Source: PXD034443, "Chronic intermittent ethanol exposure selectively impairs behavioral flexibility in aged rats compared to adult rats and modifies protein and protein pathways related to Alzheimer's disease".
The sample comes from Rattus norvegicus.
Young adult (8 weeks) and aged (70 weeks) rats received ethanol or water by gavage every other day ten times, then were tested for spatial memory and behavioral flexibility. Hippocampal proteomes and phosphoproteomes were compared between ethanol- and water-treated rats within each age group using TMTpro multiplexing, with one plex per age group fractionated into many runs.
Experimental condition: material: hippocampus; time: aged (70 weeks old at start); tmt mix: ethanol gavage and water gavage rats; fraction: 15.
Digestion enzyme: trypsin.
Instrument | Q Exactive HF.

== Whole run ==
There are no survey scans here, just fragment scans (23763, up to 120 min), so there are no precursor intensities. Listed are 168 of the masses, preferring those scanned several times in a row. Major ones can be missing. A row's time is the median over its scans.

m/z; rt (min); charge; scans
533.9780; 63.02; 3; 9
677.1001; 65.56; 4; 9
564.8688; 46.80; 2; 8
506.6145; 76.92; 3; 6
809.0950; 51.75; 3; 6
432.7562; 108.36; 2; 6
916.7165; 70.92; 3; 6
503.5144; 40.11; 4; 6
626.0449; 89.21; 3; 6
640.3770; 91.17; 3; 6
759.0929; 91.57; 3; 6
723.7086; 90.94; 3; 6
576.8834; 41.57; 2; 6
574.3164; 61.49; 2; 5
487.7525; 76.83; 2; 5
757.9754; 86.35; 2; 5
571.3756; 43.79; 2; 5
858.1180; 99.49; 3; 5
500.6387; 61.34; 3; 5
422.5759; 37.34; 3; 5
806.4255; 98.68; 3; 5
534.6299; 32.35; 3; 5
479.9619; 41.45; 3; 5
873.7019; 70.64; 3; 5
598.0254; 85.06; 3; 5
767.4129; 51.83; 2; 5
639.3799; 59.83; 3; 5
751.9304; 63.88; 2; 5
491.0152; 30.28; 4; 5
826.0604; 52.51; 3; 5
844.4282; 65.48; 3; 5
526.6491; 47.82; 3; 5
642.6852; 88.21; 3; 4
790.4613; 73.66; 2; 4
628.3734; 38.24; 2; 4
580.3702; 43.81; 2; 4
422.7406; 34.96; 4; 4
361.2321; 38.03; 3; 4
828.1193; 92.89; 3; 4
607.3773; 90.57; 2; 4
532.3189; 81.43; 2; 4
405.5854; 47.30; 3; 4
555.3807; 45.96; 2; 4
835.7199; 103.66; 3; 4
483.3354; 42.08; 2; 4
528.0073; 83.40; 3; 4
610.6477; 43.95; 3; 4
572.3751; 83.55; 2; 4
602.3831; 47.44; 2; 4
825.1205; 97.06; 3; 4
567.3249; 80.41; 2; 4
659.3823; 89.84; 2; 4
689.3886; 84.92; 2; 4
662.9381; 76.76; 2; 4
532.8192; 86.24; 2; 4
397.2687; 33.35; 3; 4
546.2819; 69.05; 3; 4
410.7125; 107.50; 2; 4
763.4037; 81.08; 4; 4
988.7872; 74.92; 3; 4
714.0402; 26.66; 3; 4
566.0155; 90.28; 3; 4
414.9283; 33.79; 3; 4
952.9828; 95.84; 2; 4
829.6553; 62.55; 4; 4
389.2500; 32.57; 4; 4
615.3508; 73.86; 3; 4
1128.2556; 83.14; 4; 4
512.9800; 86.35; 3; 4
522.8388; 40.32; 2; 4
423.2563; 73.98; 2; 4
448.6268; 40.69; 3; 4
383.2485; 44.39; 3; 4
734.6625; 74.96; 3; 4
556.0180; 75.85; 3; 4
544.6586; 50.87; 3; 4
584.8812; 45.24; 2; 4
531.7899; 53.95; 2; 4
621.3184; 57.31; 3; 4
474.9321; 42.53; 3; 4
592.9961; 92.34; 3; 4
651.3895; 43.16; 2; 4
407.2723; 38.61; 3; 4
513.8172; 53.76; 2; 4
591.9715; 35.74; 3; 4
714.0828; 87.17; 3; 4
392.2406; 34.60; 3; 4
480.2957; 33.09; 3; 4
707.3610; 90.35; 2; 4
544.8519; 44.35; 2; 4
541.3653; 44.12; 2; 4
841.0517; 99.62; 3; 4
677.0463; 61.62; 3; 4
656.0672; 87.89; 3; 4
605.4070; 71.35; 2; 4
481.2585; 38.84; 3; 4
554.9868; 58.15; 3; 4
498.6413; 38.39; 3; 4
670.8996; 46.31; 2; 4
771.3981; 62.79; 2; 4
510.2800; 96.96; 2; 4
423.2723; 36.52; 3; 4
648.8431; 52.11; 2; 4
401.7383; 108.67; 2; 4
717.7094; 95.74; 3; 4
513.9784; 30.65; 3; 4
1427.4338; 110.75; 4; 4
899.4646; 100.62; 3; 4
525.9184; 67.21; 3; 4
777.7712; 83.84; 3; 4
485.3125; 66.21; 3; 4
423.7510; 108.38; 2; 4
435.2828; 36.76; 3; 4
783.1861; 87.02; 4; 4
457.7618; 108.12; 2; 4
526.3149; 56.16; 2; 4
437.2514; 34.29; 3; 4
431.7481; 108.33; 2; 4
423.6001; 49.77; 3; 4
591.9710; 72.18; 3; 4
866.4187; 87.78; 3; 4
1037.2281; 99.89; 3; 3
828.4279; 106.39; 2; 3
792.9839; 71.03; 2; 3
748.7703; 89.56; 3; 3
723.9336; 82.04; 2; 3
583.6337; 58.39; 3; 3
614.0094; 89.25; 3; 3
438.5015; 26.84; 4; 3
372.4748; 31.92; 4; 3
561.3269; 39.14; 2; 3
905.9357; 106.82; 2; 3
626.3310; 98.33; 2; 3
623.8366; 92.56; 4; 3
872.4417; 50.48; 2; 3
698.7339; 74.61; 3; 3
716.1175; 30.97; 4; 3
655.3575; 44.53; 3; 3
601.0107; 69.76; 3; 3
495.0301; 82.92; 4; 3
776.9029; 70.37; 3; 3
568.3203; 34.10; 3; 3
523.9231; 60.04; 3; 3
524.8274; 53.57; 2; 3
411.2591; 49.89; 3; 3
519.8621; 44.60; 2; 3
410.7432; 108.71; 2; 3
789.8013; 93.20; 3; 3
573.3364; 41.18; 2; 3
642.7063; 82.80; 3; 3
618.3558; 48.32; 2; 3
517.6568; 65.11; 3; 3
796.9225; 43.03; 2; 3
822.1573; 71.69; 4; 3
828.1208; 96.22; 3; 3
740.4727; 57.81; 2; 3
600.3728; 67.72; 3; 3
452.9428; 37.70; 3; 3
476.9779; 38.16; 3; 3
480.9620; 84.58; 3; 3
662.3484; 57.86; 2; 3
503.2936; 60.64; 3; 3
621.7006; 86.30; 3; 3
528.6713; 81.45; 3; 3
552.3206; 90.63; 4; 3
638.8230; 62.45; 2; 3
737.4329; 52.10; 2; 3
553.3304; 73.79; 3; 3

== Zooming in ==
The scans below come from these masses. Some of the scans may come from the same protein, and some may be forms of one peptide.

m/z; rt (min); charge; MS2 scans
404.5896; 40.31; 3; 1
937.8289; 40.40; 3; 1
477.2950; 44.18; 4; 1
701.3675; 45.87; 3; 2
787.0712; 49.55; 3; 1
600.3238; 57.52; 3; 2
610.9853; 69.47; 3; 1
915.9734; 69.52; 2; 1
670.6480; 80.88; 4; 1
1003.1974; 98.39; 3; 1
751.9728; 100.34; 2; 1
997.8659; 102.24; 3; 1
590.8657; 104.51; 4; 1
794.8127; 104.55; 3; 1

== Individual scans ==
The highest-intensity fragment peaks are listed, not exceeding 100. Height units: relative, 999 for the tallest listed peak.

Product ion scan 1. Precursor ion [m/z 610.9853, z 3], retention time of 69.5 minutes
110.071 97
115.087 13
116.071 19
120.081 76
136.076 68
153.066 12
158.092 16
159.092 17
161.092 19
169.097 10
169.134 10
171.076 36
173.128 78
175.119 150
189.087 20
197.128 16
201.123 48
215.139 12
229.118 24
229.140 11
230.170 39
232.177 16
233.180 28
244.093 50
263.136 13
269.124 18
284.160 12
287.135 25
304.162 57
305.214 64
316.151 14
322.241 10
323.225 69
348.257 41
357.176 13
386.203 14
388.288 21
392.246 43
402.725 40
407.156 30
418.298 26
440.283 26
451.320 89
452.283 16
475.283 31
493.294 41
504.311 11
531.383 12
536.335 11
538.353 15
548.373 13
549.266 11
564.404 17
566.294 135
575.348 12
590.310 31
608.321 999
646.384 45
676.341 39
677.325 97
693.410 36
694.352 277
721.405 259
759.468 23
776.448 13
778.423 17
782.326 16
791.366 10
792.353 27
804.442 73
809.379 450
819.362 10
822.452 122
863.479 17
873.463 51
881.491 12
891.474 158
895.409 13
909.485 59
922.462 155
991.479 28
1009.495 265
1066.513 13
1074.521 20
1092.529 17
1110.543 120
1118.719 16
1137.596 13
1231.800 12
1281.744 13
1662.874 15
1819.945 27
Annotation: 136.08 -> imm. Y, 158.09 -> y(1)-NH3, 161.09 -> internal TS-CO, 171.08 -> internal TS-H2O, 173.13 -> internal SL-CO, 175.12 -> y(1), 189.09 -> internal TS, 197.13 -> internal IT-H2O, 201.12 -> internal SL, 215.14 -> internal IT, 229.12 -> internal DI, 244.09 -> internal DQ, 287.14 -> y(2)-NH3, 304.16 -> y(2), 305.21 -> intact tag, 316.15 -> internal SLD, 357.18 -> internal LDQ, 386.20 -> y(3)-NH3, 392.25 -> b(1), 407.16 -> internal DQY, 475.28 -> b(2)-H2O, 493.29 -> b(2), 549.27 -> y(4)-NH3, 566.29 -> y(4), 590.31 -> b(3)-H2O, 608.32 -> b(3), 676.34 -> y(5)-H2O, 677.33 -> y(5)-NH3, 693.41 -> a(4), 694.35 -> y(5), 721.41 -> b(4), 791.37 -> y(6)-H2O, 792.35 -> y(6)-NH3, 804.44 -> b(5)-H2O, 809.38 -> y(6), 822.45 -> b(5), 881.49 -> a(6), 891.47 -> b(6)-H2O, 909.49 -> b(6), 922.46 -> y(7), 991.48 -> y(8)-H2O, 1009.50 -> y(8), 1092.53 -> y(9)-H2O, 1110.54 -> y(9), 1137.60 -> b(8)
Best hit: [+304.2071]-STDITSLDQYVER
Match confidence: 0.99
Alternative assignments: n/a

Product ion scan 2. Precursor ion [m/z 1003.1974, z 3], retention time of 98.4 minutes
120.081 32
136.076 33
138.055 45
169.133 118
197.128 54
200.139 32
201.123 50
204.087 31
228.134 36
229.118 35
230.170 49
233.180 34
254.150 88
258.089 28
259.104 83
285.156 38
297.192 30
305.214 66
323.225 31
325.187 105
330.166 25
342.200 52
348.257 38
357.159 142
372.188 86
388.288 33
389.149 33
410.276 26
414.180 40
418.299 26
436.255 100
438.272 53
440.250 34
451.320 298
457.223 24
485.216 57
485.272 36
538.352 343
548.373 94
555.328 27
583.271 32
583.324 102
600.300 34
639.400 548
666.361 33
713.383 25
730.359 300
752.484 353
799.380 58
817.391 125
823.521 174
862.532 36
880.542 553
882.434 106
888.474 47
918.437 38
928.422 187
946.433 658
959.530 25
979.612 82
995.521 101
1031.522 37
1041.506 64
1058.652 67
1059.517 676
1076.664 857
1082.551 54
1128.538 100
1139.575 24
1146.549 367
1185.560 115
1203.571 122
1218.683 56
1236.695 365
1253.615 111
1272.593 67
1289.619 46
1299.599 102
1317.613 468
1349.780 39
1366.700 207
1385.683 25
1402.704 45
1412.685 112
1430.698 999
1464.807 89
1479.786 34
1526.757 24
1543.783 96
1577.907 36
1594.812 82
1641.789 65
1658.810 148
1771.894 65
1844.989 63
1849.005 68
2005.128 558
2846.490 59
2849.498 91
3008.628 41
Annotation: 120.08 -> imm. F, 169.13 -> internal PV-CO, 197.13 -> internal PV, 200.14 -> internal NI-CO, 201.12 -> internal LS, 228.13 -> internal NI, 229.12 -> internal ID, 254.15 -> internal PVG, 258.09 -> internal C[+57.0215]P, 259.10 -> internal SGN, 285.16 -> internal GNI, 305.21 -> intact tag, 325.19 -> internal PVGA, 330.17 -> internal SEL, 342.20 -> internal IID, 357.16 -> internal C[+57.0215]PV, 372.19 -> internal LSGN, 389.15 -> internal DIC[+57.0215], 414.18 -> internal C[+57.0215]PVG, 436.26 -> b(1), 438.27 -> internal PVGAL, 451.32 -> y(1), 538.35 -> y(2), 555.33 -> a(2), 583.32 -> b(2), 639.40 -> y(3), 666.36 -> b(3)-CH4SO, 730.36 -> b(3), 752.48 -> y(4), 799.38 -> b(4)-H2O, 817.39 -> b(4), 823.52 -> y(5), 862.53 -> y(6)-H2O, 880.54 -> y(6), 882.43 -> b(5)-CH4SO, 918.44 -> a(5), 928.42 -> b(5)-H2O, 946.43 -> b(5), 979.61 -> y(7), 995.52 -> b(6)-CH4SO, 1031.52 -> a(6), 1041.51 -> b(6)-H2O, 1058.65 -> y(8)-H2O, 1059.52 -> b(6), 1076.66 -> y(8), 1082.55 -> b(7)-CH4SO, 1128.54 -> b(7)-H2O, 1139.58 -> b(8)-CH4SO, 1146.55 -> b(7), 1185.56 -> b(8)-H2O, 1203.57 -> b(8), 1218.68 -> y(9)-H2O, 1236.70 -> y(9), 1253.62 -> b(9)-CH4SO, 1289.62 -> a(9), 1299.60 -> b(9)-H2O, 1317.61 -> b(9), 1349.78 -> y(10), 1366.70 -> b(10)-CH4SO, 1402.70 -> a(10), 1412.69 -> b(10)-H2O, 1430.70 -> b(10), 1464.81 -> y(11), 1479.79 -> b(11)-CH4SO, 1526.76 -> b(11)-NH3, 1543.78 -> b(11), 1594.81 -> b(12)-CH4SO, 1641.79 -> b(12)-NH3, 1658.81 -> b(12), 1771.89 -> b(13)
Best hit: [+304.2071]-MFM[+15.9949]SELSGNIIDIC[+57.0215]PVGALTSK[+304.2071]
Match confidence: 0.99
Alternative assignments: n/a

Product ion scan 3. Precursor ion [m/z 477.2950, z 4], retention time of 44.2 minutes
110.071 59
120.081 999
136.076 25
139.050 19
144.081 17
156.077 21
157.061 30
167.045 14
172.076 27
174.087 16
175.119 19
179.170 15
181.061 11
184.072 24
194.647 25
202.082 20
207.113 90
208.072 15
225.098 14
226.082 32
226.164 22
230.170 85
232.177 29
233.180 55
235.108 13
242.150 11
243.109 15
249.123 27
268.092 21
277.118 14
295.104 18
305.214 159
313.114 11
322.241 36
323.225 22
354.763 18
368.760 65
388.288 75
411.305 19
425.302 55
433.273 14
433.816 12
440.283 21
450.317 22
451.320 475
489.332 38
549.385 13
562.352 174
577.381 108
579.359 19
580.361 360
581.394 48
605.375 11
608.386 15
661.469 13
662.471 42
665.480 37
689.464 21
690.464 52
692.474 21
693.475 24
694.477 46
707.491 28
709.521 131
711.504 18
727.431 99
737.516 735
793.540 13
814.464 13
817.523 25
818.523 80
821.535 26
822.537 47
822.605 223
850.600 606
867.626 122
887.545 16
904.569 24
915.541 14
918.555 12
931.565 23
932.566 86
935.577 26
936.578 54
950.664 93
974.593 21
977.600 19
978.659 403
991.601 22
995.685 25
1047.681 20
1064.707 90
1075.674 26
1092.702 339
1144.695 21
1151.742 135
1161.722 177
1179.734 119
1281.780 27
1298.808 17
Annotation: 120.08 -> imm. F, 174.09 -> internal NS-CO, 184.07 -> internal NS-H2O, 202.08 -> internal NS, 207.11 -> internal SF-CO, 226.16 -> y(1)(2+), 235.11 -> internal SF, 242.15 -> internal IQ, 243.11 -> internal QN, 249.12 -> internal FE-CO, 277.12 -> internal FE, 305.21 -> intact tag, 451.32 -> y(1), 562.35 -> y(2)-H2O, 580.36 -> y(2), 709.52 -> a(1), 727.43 -> y(3), 737.52 -> b(1), 814.46 -> y(4), 822.61 -> a(2), 850.60 -> b(2), 950.66 -> a(3), 978.66 -> b(3), 1064.71 -> a(4), 1075.67 -> b(4)-NH3, 1092.70 -> b(4), 1151.74 -> a(5), 1161.72 -> b(5)-H2O, 1179.73 -> b(5)
Best hit: [+304.2071]-K[+304.2071]IQNSFEK[+304.2071]
Match confidence: 0.99
Alternative assignments: n/a

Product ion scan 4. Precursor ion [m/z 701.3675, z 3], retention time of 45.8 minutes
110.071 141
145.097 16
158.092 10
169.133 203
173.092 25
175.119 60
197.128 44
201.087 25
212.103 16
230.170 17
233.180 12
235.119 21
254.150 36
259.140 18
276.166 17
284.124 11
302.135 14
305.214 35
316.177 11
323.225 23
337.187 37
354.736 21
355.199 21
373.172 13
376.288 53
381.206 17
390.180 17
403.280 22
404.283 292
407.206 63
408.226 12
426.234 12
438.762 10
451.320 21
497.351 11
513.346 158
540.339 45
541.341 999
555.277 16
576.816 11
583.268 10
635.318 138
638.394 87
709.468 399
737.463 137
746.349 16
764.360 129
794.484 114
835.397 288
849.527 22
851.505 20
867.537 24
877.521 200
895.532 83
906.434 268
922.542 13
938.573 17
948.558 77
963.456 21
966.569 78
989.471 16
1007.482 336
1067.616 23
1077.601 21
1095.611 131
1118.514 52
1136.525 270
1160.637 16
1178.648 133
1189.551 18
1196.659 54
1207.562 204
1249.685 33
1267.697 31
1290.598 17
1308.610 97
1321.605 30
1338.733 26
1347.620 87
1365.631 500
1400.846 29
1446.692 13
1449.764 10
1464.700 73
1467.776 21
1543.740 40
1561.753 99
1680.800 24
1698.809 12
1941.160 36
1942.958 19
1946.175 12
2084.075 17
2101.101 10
Annotation: 110.07 -> imm. H, 145.10 -> internal TA-CO, 158.09 -> y(1)-NH3, 169.13 -> internal PV-CO, 173.09 -> internal TA, 175.12 -> y(1), 197.13 -> internal PV, 201.09 -> internal AE, 235.12 -> internal HP, 254.15 -> internal PVG, 259.14 -> y(2)-NH3, 276.17 -> y(2), 284.12 -> internal TAE-H2O, 302.14 -> internal TAE, 305.21 -> intact tag, 355.20 -> internal PVGT, 373.17 -> internal AETA, 376.29 -> a(1), 390.18 -> y(3)-NH3, 404.28 -> b(1), 407.21 -> y(3), 426.23 -> internal PVGTA, 513.35 -> a(2), 541.34 -> b(2), 555.28 -> internal PVGTAE, 635.32 -> y(5), 638.39 -> b(3), 709.47 -> a(4), 737.46 -> b(4), 746.35 -> y(6)-H2O, 764.36 -> y(6), 794.48 -> b(5), 835.40 -> y(7), 867.54 -> a(6), 877.52 -> b(6)-H2O, 895.53 -> b(6), 906.43 -> y(8), 938.57 -> a(7), 948.56 -> b(7)-H2O, 966.57 -> b(7), 989.47 -> y(9)-H2O, 1007.48 -> y(9), 1067.62 -> a(8), 1077.60 -> b(8)-H2O, 1095.61 -> b(8), 1118.51 -> y(10)-H2O, 1136.53 -> y(10), 1178.65 -> b(9)-H2O, 1189.55 -> y(11)-H2O, 1196.66 -> b(9), 1207.56 -> y(11), 1249.69 -> b(10)-H2O, 1267.70 -> b(10), 1290.60 -> y(12)-H2O, 1308.61 -> y(12), 1338.73 -> b(11), 1347.62 -> y(13)-H2O, 1365.63 -> y(13), 1446.69 -> y(14)-H2O, 1449.76 -> b(12)-H2O, 1464.70 -> y(14), 1467.78 -> b(12), 1543.74 -> y(15)-H2O, 1561.75 -> y(15), 1680.80 -> y(16)-H2O, 1698.81 -> y(16)
Best hit: [+304.2071]-VHPVGTAETAAEVEMTR
Match confidence: 0.99
Alternative assignments: n/a

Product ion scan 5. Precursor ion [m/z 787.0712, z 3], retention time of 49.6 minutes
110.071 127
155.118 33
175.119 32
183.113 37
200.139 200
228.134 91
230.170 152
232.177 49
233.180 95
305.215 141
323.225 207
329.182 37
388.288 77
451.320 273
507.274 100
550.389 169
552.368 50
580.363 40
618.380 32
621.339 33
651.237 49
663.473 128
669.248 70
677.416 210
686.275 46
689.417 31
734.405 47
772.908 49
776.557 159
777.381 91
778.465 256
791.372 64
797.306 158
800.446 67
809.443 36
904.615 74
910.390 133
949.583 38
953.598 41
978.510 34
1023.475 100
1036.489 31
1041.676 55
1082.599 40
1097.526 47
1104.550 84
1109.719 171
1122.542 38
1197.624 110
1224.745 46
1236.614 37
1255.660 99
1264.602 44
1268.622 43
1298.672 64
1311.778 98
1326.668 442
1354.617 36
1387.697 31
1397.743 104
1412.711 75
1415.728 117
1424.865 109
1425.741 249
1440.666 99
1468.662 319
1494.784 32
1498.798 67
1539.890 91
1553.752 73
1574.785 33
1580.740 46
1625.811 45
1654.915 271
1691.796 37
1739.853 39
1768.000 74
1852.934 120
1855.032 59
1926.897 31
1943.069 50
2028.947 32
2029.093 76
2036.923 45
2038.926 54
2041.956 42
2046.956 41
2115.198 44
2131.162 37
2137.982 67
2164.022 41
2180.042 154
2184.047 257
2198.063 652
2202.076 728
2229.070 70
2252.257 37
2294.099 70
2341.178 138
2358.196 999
Annotation: -
Best hit: no peptide assigned

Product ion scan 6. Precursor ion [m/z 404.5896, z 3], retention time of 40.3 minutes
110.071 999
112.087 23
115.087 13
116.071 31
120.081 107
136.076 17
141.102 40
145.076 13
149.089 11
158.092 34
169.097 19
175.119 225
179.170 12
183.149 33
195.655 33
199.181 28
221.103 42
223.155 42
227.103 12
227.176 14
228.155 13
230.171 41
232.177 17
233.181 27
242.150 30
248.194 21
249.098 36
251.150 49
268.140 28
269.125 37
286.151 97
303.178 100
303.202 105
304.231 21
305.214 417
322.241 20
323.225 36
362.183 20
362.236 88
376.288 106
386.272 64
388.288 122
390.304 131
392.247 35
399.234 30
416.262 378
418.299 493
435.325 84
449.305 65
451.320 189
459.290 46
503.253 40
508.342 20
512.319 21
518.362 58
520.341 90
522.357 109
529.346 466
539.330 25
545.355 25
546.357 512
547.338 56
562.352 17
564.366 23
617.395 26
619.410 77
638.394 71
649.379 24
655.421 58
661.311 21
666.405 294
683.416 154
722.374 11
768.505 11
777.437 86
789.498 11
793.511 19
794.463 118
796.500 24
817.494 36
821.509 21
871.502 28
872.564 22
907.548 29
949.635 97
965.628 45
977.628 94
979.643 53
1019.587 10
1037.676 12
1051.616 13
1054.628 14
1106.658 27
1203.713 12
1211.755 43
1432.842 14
Annotation: 110.07 -> imm. H, 112.09 -> imm. R-NH3, 158.09 -> y(1)-NH3, 175.12 -> y(1), 199.18 -> internal LI-CO, 223.16 -> internal HL-CO, 227.18 -> internal LI, 242.15 -> internal IQ, 251.15 -> internal HL, 286.15 -> y(2)-NH3, 303.18 -> y(2), 305.21 -> intact tag, 390.30 -> a(1), 399.23 -> y(3)-NH3, 416.26 -> y(3), 418.30 -> b(1), 512.32 -> y(4)-NH3, 518.36 -> a(2), 529.35 -> y(4), 546.36 -> b(2), 649.38 -> y(5)-NH3, 655.42 -> a(3), 666.41 -> y(5), 683.42 -> b(3), 768.51 -> a(4), 777.44 -> y(6)-NH3, 794.46 -> y(6), 796.50 -> b(4), 1211.76 -> precursor
Best hit: [+304.2071]-LQHLIQR
Match confidence: 0.99
Alternative assignments: n/a

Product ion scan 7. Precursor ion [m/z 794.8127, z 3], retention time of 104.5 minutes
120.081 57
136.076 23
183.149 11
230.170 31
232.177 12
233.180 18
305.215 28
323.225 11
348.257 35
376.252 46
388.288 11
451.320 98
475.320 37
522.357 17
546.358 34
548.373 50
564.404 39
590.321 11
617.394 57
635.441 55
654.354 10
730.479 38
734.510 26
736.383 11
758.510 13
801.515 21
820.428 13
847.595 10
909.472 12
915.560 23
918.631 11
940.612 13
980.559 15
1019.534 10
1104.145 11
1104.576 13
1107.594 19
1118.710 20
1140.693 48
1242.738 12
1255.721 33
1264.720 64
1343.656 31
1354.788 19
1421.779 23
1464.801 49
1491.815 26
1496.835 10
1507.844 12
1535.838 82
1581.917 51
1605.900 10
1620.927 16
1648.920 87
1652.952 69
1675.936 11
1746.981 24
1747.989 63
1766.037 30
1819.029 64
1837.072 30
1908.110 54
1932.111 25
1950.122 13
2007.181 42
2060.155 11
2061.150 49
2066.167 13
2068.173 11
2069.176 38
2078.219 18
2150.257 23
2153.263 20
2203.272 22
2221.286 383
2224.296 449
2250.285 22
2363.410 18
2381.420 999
Annotation: 305.22 -> intact tag, 348.26 -> a(1), 376.25 -> b(1), 451.32 -> y(1), 475.32 -> b(2), 546.36 -> b(3), 564.40 -> y(2), 617.39 -> b(4), 635.44 -> y(3), 730.48 -> b(5), 734.51 -> y(4), 801.52 -> b(6), 847.60 -> y(5), 915.56 -> b(8), 918.63 -> y(6), 1118.71 -> y(8), 1255.72 -> y(9), 1264.72 -> b(11), 1354.79 -> y(10), 1464.80 -> b(13), 1507.84 -> a(14), 1535.84 -> b(14), 1581.92 -> y(13), 1620.93 -> a(15), 1648.92 -> b(15), 1652.95 -> y(14), 1747.99 -> b(16), 1766.04 -> y(15), 1819.03 -> b(17), 1837.07 -> y(16), 1908.11 -> y(17), 1932.11 -> b(18), 2007.18 -> y(18)
Best hit: [+304.2071]-AVAAIAGGLVDAEALVALK[+304.2071] + a sodium ion in place of a proton (+21.982 Da) (site open)
Match confidence: 0.90
Alternative assignments: n/a

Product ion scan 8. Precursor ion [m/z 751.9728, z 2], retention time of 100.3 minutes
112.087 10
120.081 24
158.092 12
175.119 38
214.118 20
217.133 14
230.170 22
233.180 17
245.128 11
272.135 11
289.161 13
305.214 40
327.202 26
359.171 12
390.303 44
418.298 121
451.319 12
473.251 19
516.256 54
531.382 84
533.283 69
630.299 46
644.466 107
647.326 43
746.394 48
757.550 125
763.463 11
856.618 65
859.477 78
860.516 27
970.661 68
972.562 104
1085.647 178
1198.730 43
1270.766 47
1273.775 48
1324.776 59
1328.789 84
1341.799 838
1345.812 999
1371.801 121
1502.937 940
Annotation: 112.09 -> imm. R-NH3, 120.08 -> imm. F, 158.09 -> y(1)-NH3, 175.12 -> y(1), 272.14 -> y(3)-NH3, 289.16 -> y(3), 305.21 -> intact tag, 327.20 -> internal LVN, 359.17 -> internal NPF, 390.30 -> a(1), 418.30 -> b(1), 516.26 -> y(5)-NH3, 531.38 -> b(2), 533.28 -> y(5), 630.30 -> y(6)-NH3, 644.47 -> b(3), 647.33 -> y(6), 746.39 -> y(7), 757.55 -> b(4), 856.62 -> b(5), 859.48 -> y(8), 970.66 -> b(6), 972.56 -> y(9), 1085.65 -> y(10), 1502.94 -> precursor
Best hit: [+304.2071]-LLLLVNPFGGR
Match confidence: 0.99
Alternative assignments: n/a

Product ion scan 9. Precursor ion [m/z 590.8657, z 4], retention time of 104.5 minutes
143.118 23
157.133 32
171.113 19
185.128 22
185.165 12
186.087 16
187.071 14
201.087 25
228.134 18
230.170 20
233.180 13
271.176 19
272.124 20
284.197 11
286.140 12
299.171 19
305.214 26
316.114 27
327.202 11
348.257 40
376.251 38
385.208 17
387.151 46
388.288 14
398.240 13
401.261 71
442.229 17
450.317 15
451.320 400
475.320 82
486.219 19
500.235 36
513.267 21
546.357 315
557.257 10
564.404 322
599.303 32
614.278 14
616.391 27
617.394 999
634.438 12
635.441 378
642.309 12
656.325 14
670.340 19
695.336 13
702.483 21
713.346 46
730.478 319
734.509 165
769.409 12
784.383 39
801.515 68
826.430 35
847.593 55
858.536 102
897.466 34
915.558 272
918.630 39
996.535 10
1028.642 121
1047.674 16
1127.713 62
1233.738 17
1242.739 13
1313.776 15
Compared with scan 7, the neutral mass is about 21.98 Da lighter. The peaks in common include scan 7's b(6), b(8), y(1), y(2), y(3), y(4), y(5) and y(6). Shifted by that mass: that scan's b(11) to 1242.74, y(9) to 1233.74.
Annotation: 143.12 -> internal VA-CO, 157.13 -> internal AI-CO, 171.11 -> internal VA, 185.13 -> internal AI, 186.09 -> internal AGG, 187.07 -> internal DA, 201.09 -> internal AE, 228.13 -> internal GGL, 272.12 -> internal AEA, 284.20 -> internal ALV, 286.14 -> internal VDA, 299.17 -> internal IAGG, 305.21 -> intact tag, 316.11 -> internal DAE, 327.20 -> internal AAIA, 348.26 -> a(1), 376.25 -> b(1), 385.21 -> internal GLVD, 387.15 -> internal DAEA, 451.32 -> y(1), 475.32 -> b(2), 546.36 -> b(3), 564.40 -> y(2), 617.39 -> b(4), 635.44 -> y(3), 702.48 -> a(5), 730.48 -> b(5), 734.51 -> y(4), 801.52 -> b(6), 847.59 -> y(5), 858.54 -> b(7), 915.56 -> b(8), 918.63 -> y(6), 1028.64 -> b(9), 1047.67 -> y(7), 1127.71 -> b(10), 1233.74 -> y(9), 1242.74 -> b(11), 1313.78 -> b(12)
Best hit: [+304.2071]-AVAAIAGGLVDAEALVALK[+304.2071]
Match confidence: 0.99
Alternative assignments: n/a

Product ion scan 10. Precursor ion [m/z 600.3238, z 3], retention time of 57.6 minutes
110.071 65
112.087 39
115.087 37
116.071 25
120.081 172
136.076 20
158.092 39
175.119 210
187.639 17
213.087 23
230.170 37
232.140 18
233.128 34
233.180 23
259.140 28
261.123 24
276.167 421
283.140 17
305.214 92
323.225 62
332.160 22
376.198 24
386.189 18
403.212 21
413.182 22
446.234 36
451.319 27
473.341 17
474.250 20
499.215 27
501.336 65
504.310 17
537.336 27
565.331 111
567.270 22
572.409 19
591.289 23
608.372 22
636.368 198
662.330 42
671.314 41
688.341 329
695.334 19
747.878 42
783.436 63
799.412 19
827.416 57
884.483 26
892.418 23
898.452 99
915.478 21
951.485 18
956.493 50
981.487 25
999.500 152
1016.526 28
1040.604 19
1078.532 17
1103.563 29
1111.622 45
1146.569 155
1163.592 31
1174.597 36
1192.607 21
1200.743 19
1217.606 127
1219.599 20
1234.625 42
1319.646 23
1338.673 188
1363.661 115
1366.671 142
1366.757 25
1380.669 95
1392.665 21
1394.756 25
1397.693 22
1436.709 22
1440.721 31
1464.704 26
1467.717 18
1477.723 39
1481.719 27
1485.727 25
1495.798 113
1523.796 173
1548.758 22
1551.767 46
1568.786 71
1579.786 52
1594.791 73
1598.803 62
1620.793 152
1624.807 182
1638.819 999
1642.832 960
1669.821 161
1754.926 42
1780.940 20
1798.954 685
Annotation: 112.09 -> imm. R-NH3, 120.08 -> imm. F, 136.08 -> imm. Y, 158.09 -> y(1)-NH3, 175.12 -> y(1), 259.14 -> y(2)-NH3, 276.17 -> y(2), 305.21 -> intact tag, 413.18 -> internal PWE, 537.34 -> a(2), 565.33 -> b(2), 591.29 -> y(4), 608.37 -> a(3), 636.37 -> b(3), 671.31 -> y(5)-NH3, 688.34 -> y(5), 783.44 -> b(4), 827.42 -> y(6)-NH3, 884.48 -> b(5), 898.45 -> y(7)-NH3, 915.48 -> y(7), 999.50 -> y(8)-NH3, 1016.53 -> y(8), 1111.62 -> b(7), 1146.57 -> y(9)-NH3, 1163.59 -> y(9), 1217.61 -> y(10)-NH3, 1234.63 -> y(10), 1366.76 -> a(9), 1380.67 -> y(11)-NH3, 1394.76 -> b(9), 1397.69 -> y(11), 1495.80 -> a(10), 1523.80 -> b(10), 1798.95 -> precursor
Best hit: [+304.2071]-PYAFTARPWETR
Match confidence: 0.99
Alternative assignments: n/a

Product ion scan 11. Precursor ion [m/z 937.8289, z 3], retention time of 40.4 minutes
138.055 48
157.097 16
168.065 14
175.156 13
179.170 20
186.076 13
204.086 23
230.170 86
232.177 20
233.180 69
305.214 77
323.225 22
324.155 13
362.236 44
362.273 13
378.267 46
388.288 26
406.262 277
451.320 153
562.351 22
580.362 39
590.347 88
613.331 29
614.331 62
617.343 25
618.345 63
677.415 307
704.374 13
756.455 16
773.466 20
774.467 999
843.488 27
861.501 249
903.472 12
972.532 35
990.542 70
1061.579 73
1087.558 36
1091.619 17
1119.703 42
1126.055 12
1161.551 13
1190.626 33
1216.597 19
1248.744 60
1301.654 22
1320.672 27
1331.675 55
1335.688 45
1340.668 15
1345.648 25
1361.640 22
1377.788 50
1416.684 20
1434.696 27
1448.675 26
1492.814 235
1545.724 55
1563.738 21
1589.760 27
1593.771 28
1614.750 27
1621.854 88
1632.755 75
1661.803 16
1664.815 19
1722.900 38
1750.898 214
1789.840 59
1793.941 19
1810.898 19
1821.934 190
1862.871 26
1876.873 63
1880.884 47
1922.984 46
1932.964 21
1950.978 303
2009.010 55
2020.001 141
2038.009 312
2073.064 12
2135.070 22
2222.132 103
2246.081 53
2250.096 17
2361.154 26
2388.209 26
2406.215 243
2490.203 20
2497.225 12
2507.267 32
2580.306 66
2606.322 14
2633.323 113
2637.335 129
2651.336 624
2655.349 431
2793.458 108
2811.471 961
Annotation: 305.21 -> intact tag, 324.16 -> internal PPE, 378.27 -> a(1), 406.26 -> b(1), 451.32 -> y(1), 562.35 -> a(3), 580.36 -> y(2), 590.35 -> b(3), 677.42 -> y(3), 756.46 -> y(4)-H2O, 774.47 -> y(4), 843.49 -> y(5)-H2O, 861.50 -> y(5), 903.47 -> internal PK[+304.2071]EED, 972.53 -> y(6)-H2O, 990.54 -> y(6), 1061.58 -> y(7), 1119.70 -> b(5), 1190.63 -> y(8), 1248.74 -> b(6), 1301.65 -> y(9)-H2O, 1377.79 -> b(7), 1416.68 -> y(10)-H2O, 1434.70 -> y(10), 1492.81 -> b(8), 1545.72 -> y(11)-H2O, 1563.74 -> y(11), 1621.85 -> b(9), 1722.90 -> a(10), 1750.90 -> b(10), 1793.94 -> a(11), 1821.93 -> b(11), 1922.98 -> a(12), 1932.96 -> b(12)-H2O, 1950.98 -> b(12), 2020.00 -> b(13)-H2O, 2038.01 -> b(13), 2135.07 -> b(14), 2222.13 -> y(14), 2361.15 -> b(16), 2388.21 -> y(16)-H2O, 2406.22 -> y(16), 2811.47 -> precursor
Best hit: [+304.2071]-TPSPK[+304.2071]EEDEEAESPPEK[+304.2071]
Match confidence: 0.99
Alternative assignments: n/a

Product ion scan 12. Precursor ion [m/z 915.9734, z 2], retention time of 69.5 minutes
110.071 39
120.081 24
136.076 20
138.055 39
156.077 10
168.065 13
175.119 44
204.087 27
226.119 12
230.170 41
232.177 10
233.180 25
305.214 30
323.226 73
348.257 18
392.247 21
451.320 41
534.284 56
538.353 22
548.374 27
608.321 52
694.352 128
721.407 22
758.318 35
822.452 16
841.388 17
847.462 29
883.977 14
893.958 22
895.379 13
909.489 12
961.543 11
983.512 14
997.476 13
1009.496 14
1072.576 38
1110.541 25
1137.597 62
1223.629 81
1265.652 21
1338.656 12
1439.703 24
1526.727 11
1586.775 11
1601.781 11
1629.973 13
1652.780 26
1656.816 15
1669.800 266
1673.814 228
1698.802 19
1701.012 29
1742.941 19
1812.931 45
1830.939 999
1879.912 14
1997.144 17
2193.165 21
Same neutral mass as scan 1, at another charge and at about the same time. The peaks in common include that scan's b(4), b(5), b(6), b(8), y(1), y(5), y(8) and y(9).
Annotation: 136.08 -> imm. Y, 175.12 -> y(1), 305.21 -> intact tag, 392.25 -> b(1), 608.32 -> b(3), 694.35 -> y(5), 721.41 -> b(4), 822.45 -> b(5), 909.49 -> b(6), 1009.50 -> y(8), 1110.54 -> y(9), 1137.60 -> b(8), 1223.63 -> y(10), 1265.65 -> b(9), 1338.66 -> y(11), 1439.70 -> y(12), 1656.82 -> b(12), 1830.94 -> precursor
Best hit: [+304.2071]-STDITSLDQYVER
Match confidence: 0.99
Alternative assignments: n/a

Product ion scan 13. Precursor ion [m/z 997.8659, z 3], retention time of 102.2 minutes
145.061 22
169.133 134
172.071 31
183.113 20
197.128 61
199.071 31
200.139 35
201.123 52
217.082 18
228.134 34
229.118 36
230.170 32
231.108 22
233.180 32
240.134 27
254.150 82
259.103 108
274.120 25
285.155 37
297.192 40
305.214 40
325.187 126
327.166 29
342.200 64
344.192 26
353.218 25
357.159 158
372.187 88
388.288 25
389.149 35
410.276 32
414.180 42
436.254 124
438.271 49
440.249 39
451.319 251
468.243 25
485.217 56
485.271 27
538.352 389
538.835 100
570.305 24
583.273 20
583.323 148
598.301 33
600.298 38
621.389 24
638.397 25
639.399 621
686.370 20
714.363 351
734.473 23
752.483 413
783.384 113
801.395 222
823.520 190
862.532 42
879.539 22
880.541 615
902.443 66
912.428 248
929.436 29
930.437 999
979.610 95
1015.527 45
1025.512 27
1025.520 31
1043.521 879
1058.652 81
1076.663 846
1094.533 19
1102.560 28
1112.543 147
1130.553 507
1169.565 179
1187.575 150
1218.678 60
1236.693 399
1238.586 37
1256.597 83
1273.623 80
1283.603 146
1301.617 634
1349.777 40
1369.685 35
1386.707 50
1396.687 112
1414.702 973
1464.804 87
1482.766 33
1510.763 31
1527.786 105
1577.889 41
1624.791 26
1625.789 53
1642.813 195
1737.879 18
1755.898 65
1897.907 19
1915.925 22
Against scan 2, the neutral mass is about 15.99 Da lighter. Recurring here: scan 2's y(4), y(5), y(6), y(7), y(8), y(9), y(10) and y(11). Moved by the same mass: that scan's b(3) to 714.36, b(4) to 801.40, b(5) to 930.44, b(6) to 1043.52, b(7) to 1130.55.
Annotation: 145.06 -> internal SG, 169.13 -> internal PV-CO, 172.07 -> internal GN, 183.11 -> internal LS-H2O, 197.13 -> internal PV, 199.07 -> internal SE-H2O, 200.14 -> internal NI-CO, 201.12 -> internal LS, 217.08 -> internal SE, 228.13 -> internal NI, 229.12 -> internal ID, 254.15 -> internal PVG, 259.10 -> internal SGN, 274.12 -> internal IC[+57.0215], 285.16 -> internal GNI, 305.21 -> intact tag, 325.19 -> internal PVGA, 342.20 -> internal IID, 357.16 -> internal C[+57.0215]PV, 372.19 -> internal LSGN, 389.15 -> internal DIC[+57.0215], 414.18 -> internal C[+57.0215]PVG, 436.25 -> b(1), 438.27 -> internal PVGAL, 451.32 -> y(1), 538.35 -> y(2), 538.84 -> y(8)(2+), 583.32 -> b(2), 621.39 -> y(3)-H2O, 639.40 -> y(3), 686.37 -> a(3), 714.36 -> b(3), 734.47 -> y(4)-H2O, 752.48 -> y(4), 783.38 -> b(4)-H2O, 801.40 -> b(4), 823.52 -> y(5), 862.53 -> y(6)-H2O, 880.54 -> y(6), 902.44 -> a(5), 912.43 -> b(5)-H2O, 930.44 -> b(5), 979.61 -> y(7), 1015.53 -> a(6), 1025.51 -> b(6)-H2O, 1043.52 -> b(6), 1058.65 -> y(8)-H2O, 1076.66 -> y(8), 1102.56 -> a(7), 1112.54 -> b(7)-H2O, 1130.55 -> b(7), 1169.57 -> b(8)-H2O, 1187.58 -> b(8), 1218.68 -> y(9)-H2O, 1236.69 -> y(9), 1273.62 -> a(9), 1283.60 -> b(9)-H2O, 1301.62 -> b(9), 1349.78 -> y(10), 1386.71 -> a(10), 1396.69 -> b(10)-H2O, 1414.70 -> b(10), 1464.80 -> y(11), 1510.76 -> b(11)-NH3, 1527.79 -> b(11), 1577.89 -> y(12), 1624.79 -> b(12)-H2O, 1625.79 -> b(12)-NH3, 1642.81 -> b(12), 1737.88 -> b(13)-H2O, 1755.90 -> b(13), 1897.91 -> b(14)-H2O, 1915.93 -> b(14)
Best hit: [+304.2071]-MFMSELSGNIIDIC[+57.0215]PVGALTSK[+304.2071]
Match confidence: 0.99
Alternative assignments: n/a

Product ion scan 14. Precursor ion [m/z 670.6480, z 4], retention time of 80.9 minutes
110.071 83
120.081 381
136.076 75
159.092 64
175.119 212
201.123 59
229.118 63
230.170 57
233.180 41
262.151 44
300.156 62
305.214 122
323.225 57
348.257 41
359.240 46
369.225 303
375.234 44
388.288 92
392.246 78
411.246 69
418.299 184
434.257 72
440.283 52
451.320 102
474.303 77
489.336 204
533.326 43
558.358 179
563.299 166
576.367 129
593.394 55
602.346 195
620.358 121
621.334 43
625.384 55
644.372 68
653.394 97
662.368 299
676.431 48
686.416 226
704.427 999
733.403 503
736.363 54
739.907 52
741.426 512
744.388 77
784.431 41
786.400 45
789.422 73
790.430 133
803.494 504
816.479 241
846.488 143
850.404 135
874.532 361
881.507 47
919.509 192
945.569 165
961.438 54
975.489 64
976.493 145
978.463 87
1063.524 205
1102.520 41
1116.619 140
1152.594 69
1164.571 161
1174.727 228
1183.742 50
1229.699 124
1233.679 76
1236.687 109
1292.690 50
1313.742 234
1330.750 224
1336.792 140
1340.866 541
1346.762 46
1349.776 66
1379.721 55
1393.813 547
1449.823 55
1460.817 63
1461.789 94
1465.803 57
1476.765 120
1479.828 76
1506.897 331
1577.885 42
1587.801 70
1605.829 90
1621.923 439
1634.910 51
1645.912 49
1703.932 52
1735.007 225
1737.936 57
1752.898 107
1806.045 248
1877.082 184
Annotation: 136.08 -> imm. Y, 175.12 -> y(1), 201.12 -> internal LD-CO, 229.12 -> internal LD, 300.16 -> internal ALD, 305.21 -> intact tag, 359.24 -> y(3), 418.30 -> b(1), 489.34 -> b(2), 558.36 -> b(3)-H2O, 576.37 -> b(3), 644.37 -> y(6), 653.39 -> internal GYK[+304.2071], 676.43 -> a(4), 686.42 -> b(4)-H2O, 704.43 -> b(4), 741.43 -> y(7), 803.49 -> b(5), 874.53 -> b(6), 945.57 -> b(7), 1336.79 -> y(9), 1393.81 -> y(10), 1506.90 -> y(11), 1621.92 -> y(12), 1735.01 -> y(13), 1806.05 -> y(14), 1877.08 -> y(15)
Best hit: [+304.2071]-IASQVAALDLGYK[+304.2071]PGVEAIR
Match confidence: 0.99
Alternative assignments: n/a

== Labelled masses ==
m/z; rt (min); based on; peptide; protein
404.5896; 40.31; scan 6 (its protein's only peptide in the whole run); [+304.2071]-LQHLIQR; Cep135 (rests on one peptide)
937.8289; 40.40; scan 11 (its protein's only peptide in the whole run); [+304.2071]-TPSPK[+304.2071]EEDEEAESPPEK[+304.2071]; Nucks1 (rests on one peptide)
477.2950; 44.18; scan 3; [+304.2071]-K[+304.2071]IQNSFEK[+304.2071]; Agl
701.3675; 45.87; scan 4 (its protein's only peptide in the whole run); [+304.2071]-VHPVGTAETAAEVEMTR; Erich5 (rests on one peptide)
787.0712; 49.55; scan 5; unassigned; -
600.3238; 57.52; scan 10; [+304.2071]-PYAFTARPWETR; Ndufs1
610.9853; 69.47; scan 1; [+304.2071]-STDITSLDQYVER; Hsp90b1
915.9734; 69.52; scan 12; [+304.2071]-STDITSLDQYVER; Hsp90b1
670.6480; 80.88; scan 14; [+304.2071]-IASQVAALDLGYK[+304.2071]PGVEAIR; Ndufs1
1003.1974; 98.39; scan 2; [+304.2071]-MFM[+15.9949]SELSGNIIDIC[+57.0215]PVGALTSK[+304.2071]; Ndufs1
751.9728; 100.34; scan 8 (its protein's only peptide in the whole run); [+304.2071]-LLLLVNPFGGR; Sphk2 (rests on one peptide)
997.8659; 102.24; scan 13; [+304.2071]-MFMSELSGNIIDIC[+57.0215]PVGALTSK[+304.2071]; Ndufs1
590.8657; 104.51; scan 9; [+304.2071]-AVAAIAGGLVDAEALVALK[+304.2071]; Ndufs1
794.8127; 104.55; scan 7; [+304.2071]-AVAAIAGGLVDAEALVALK[+304.2071] and a sodium ion in place of a proton (+21.982 Da), position not fixed by the fragments; Ndufs1

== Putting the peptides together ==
- Scans 2, 7, 9, 10, 13 and 14: 4 peptides of NADH-ubiquinone oxidoreductase 75 kDa subunit, mitochondrial (Ndufs1, Q66HF1). These scans cover residues 213-246, 337-355 and 519-538 of its 727 residues.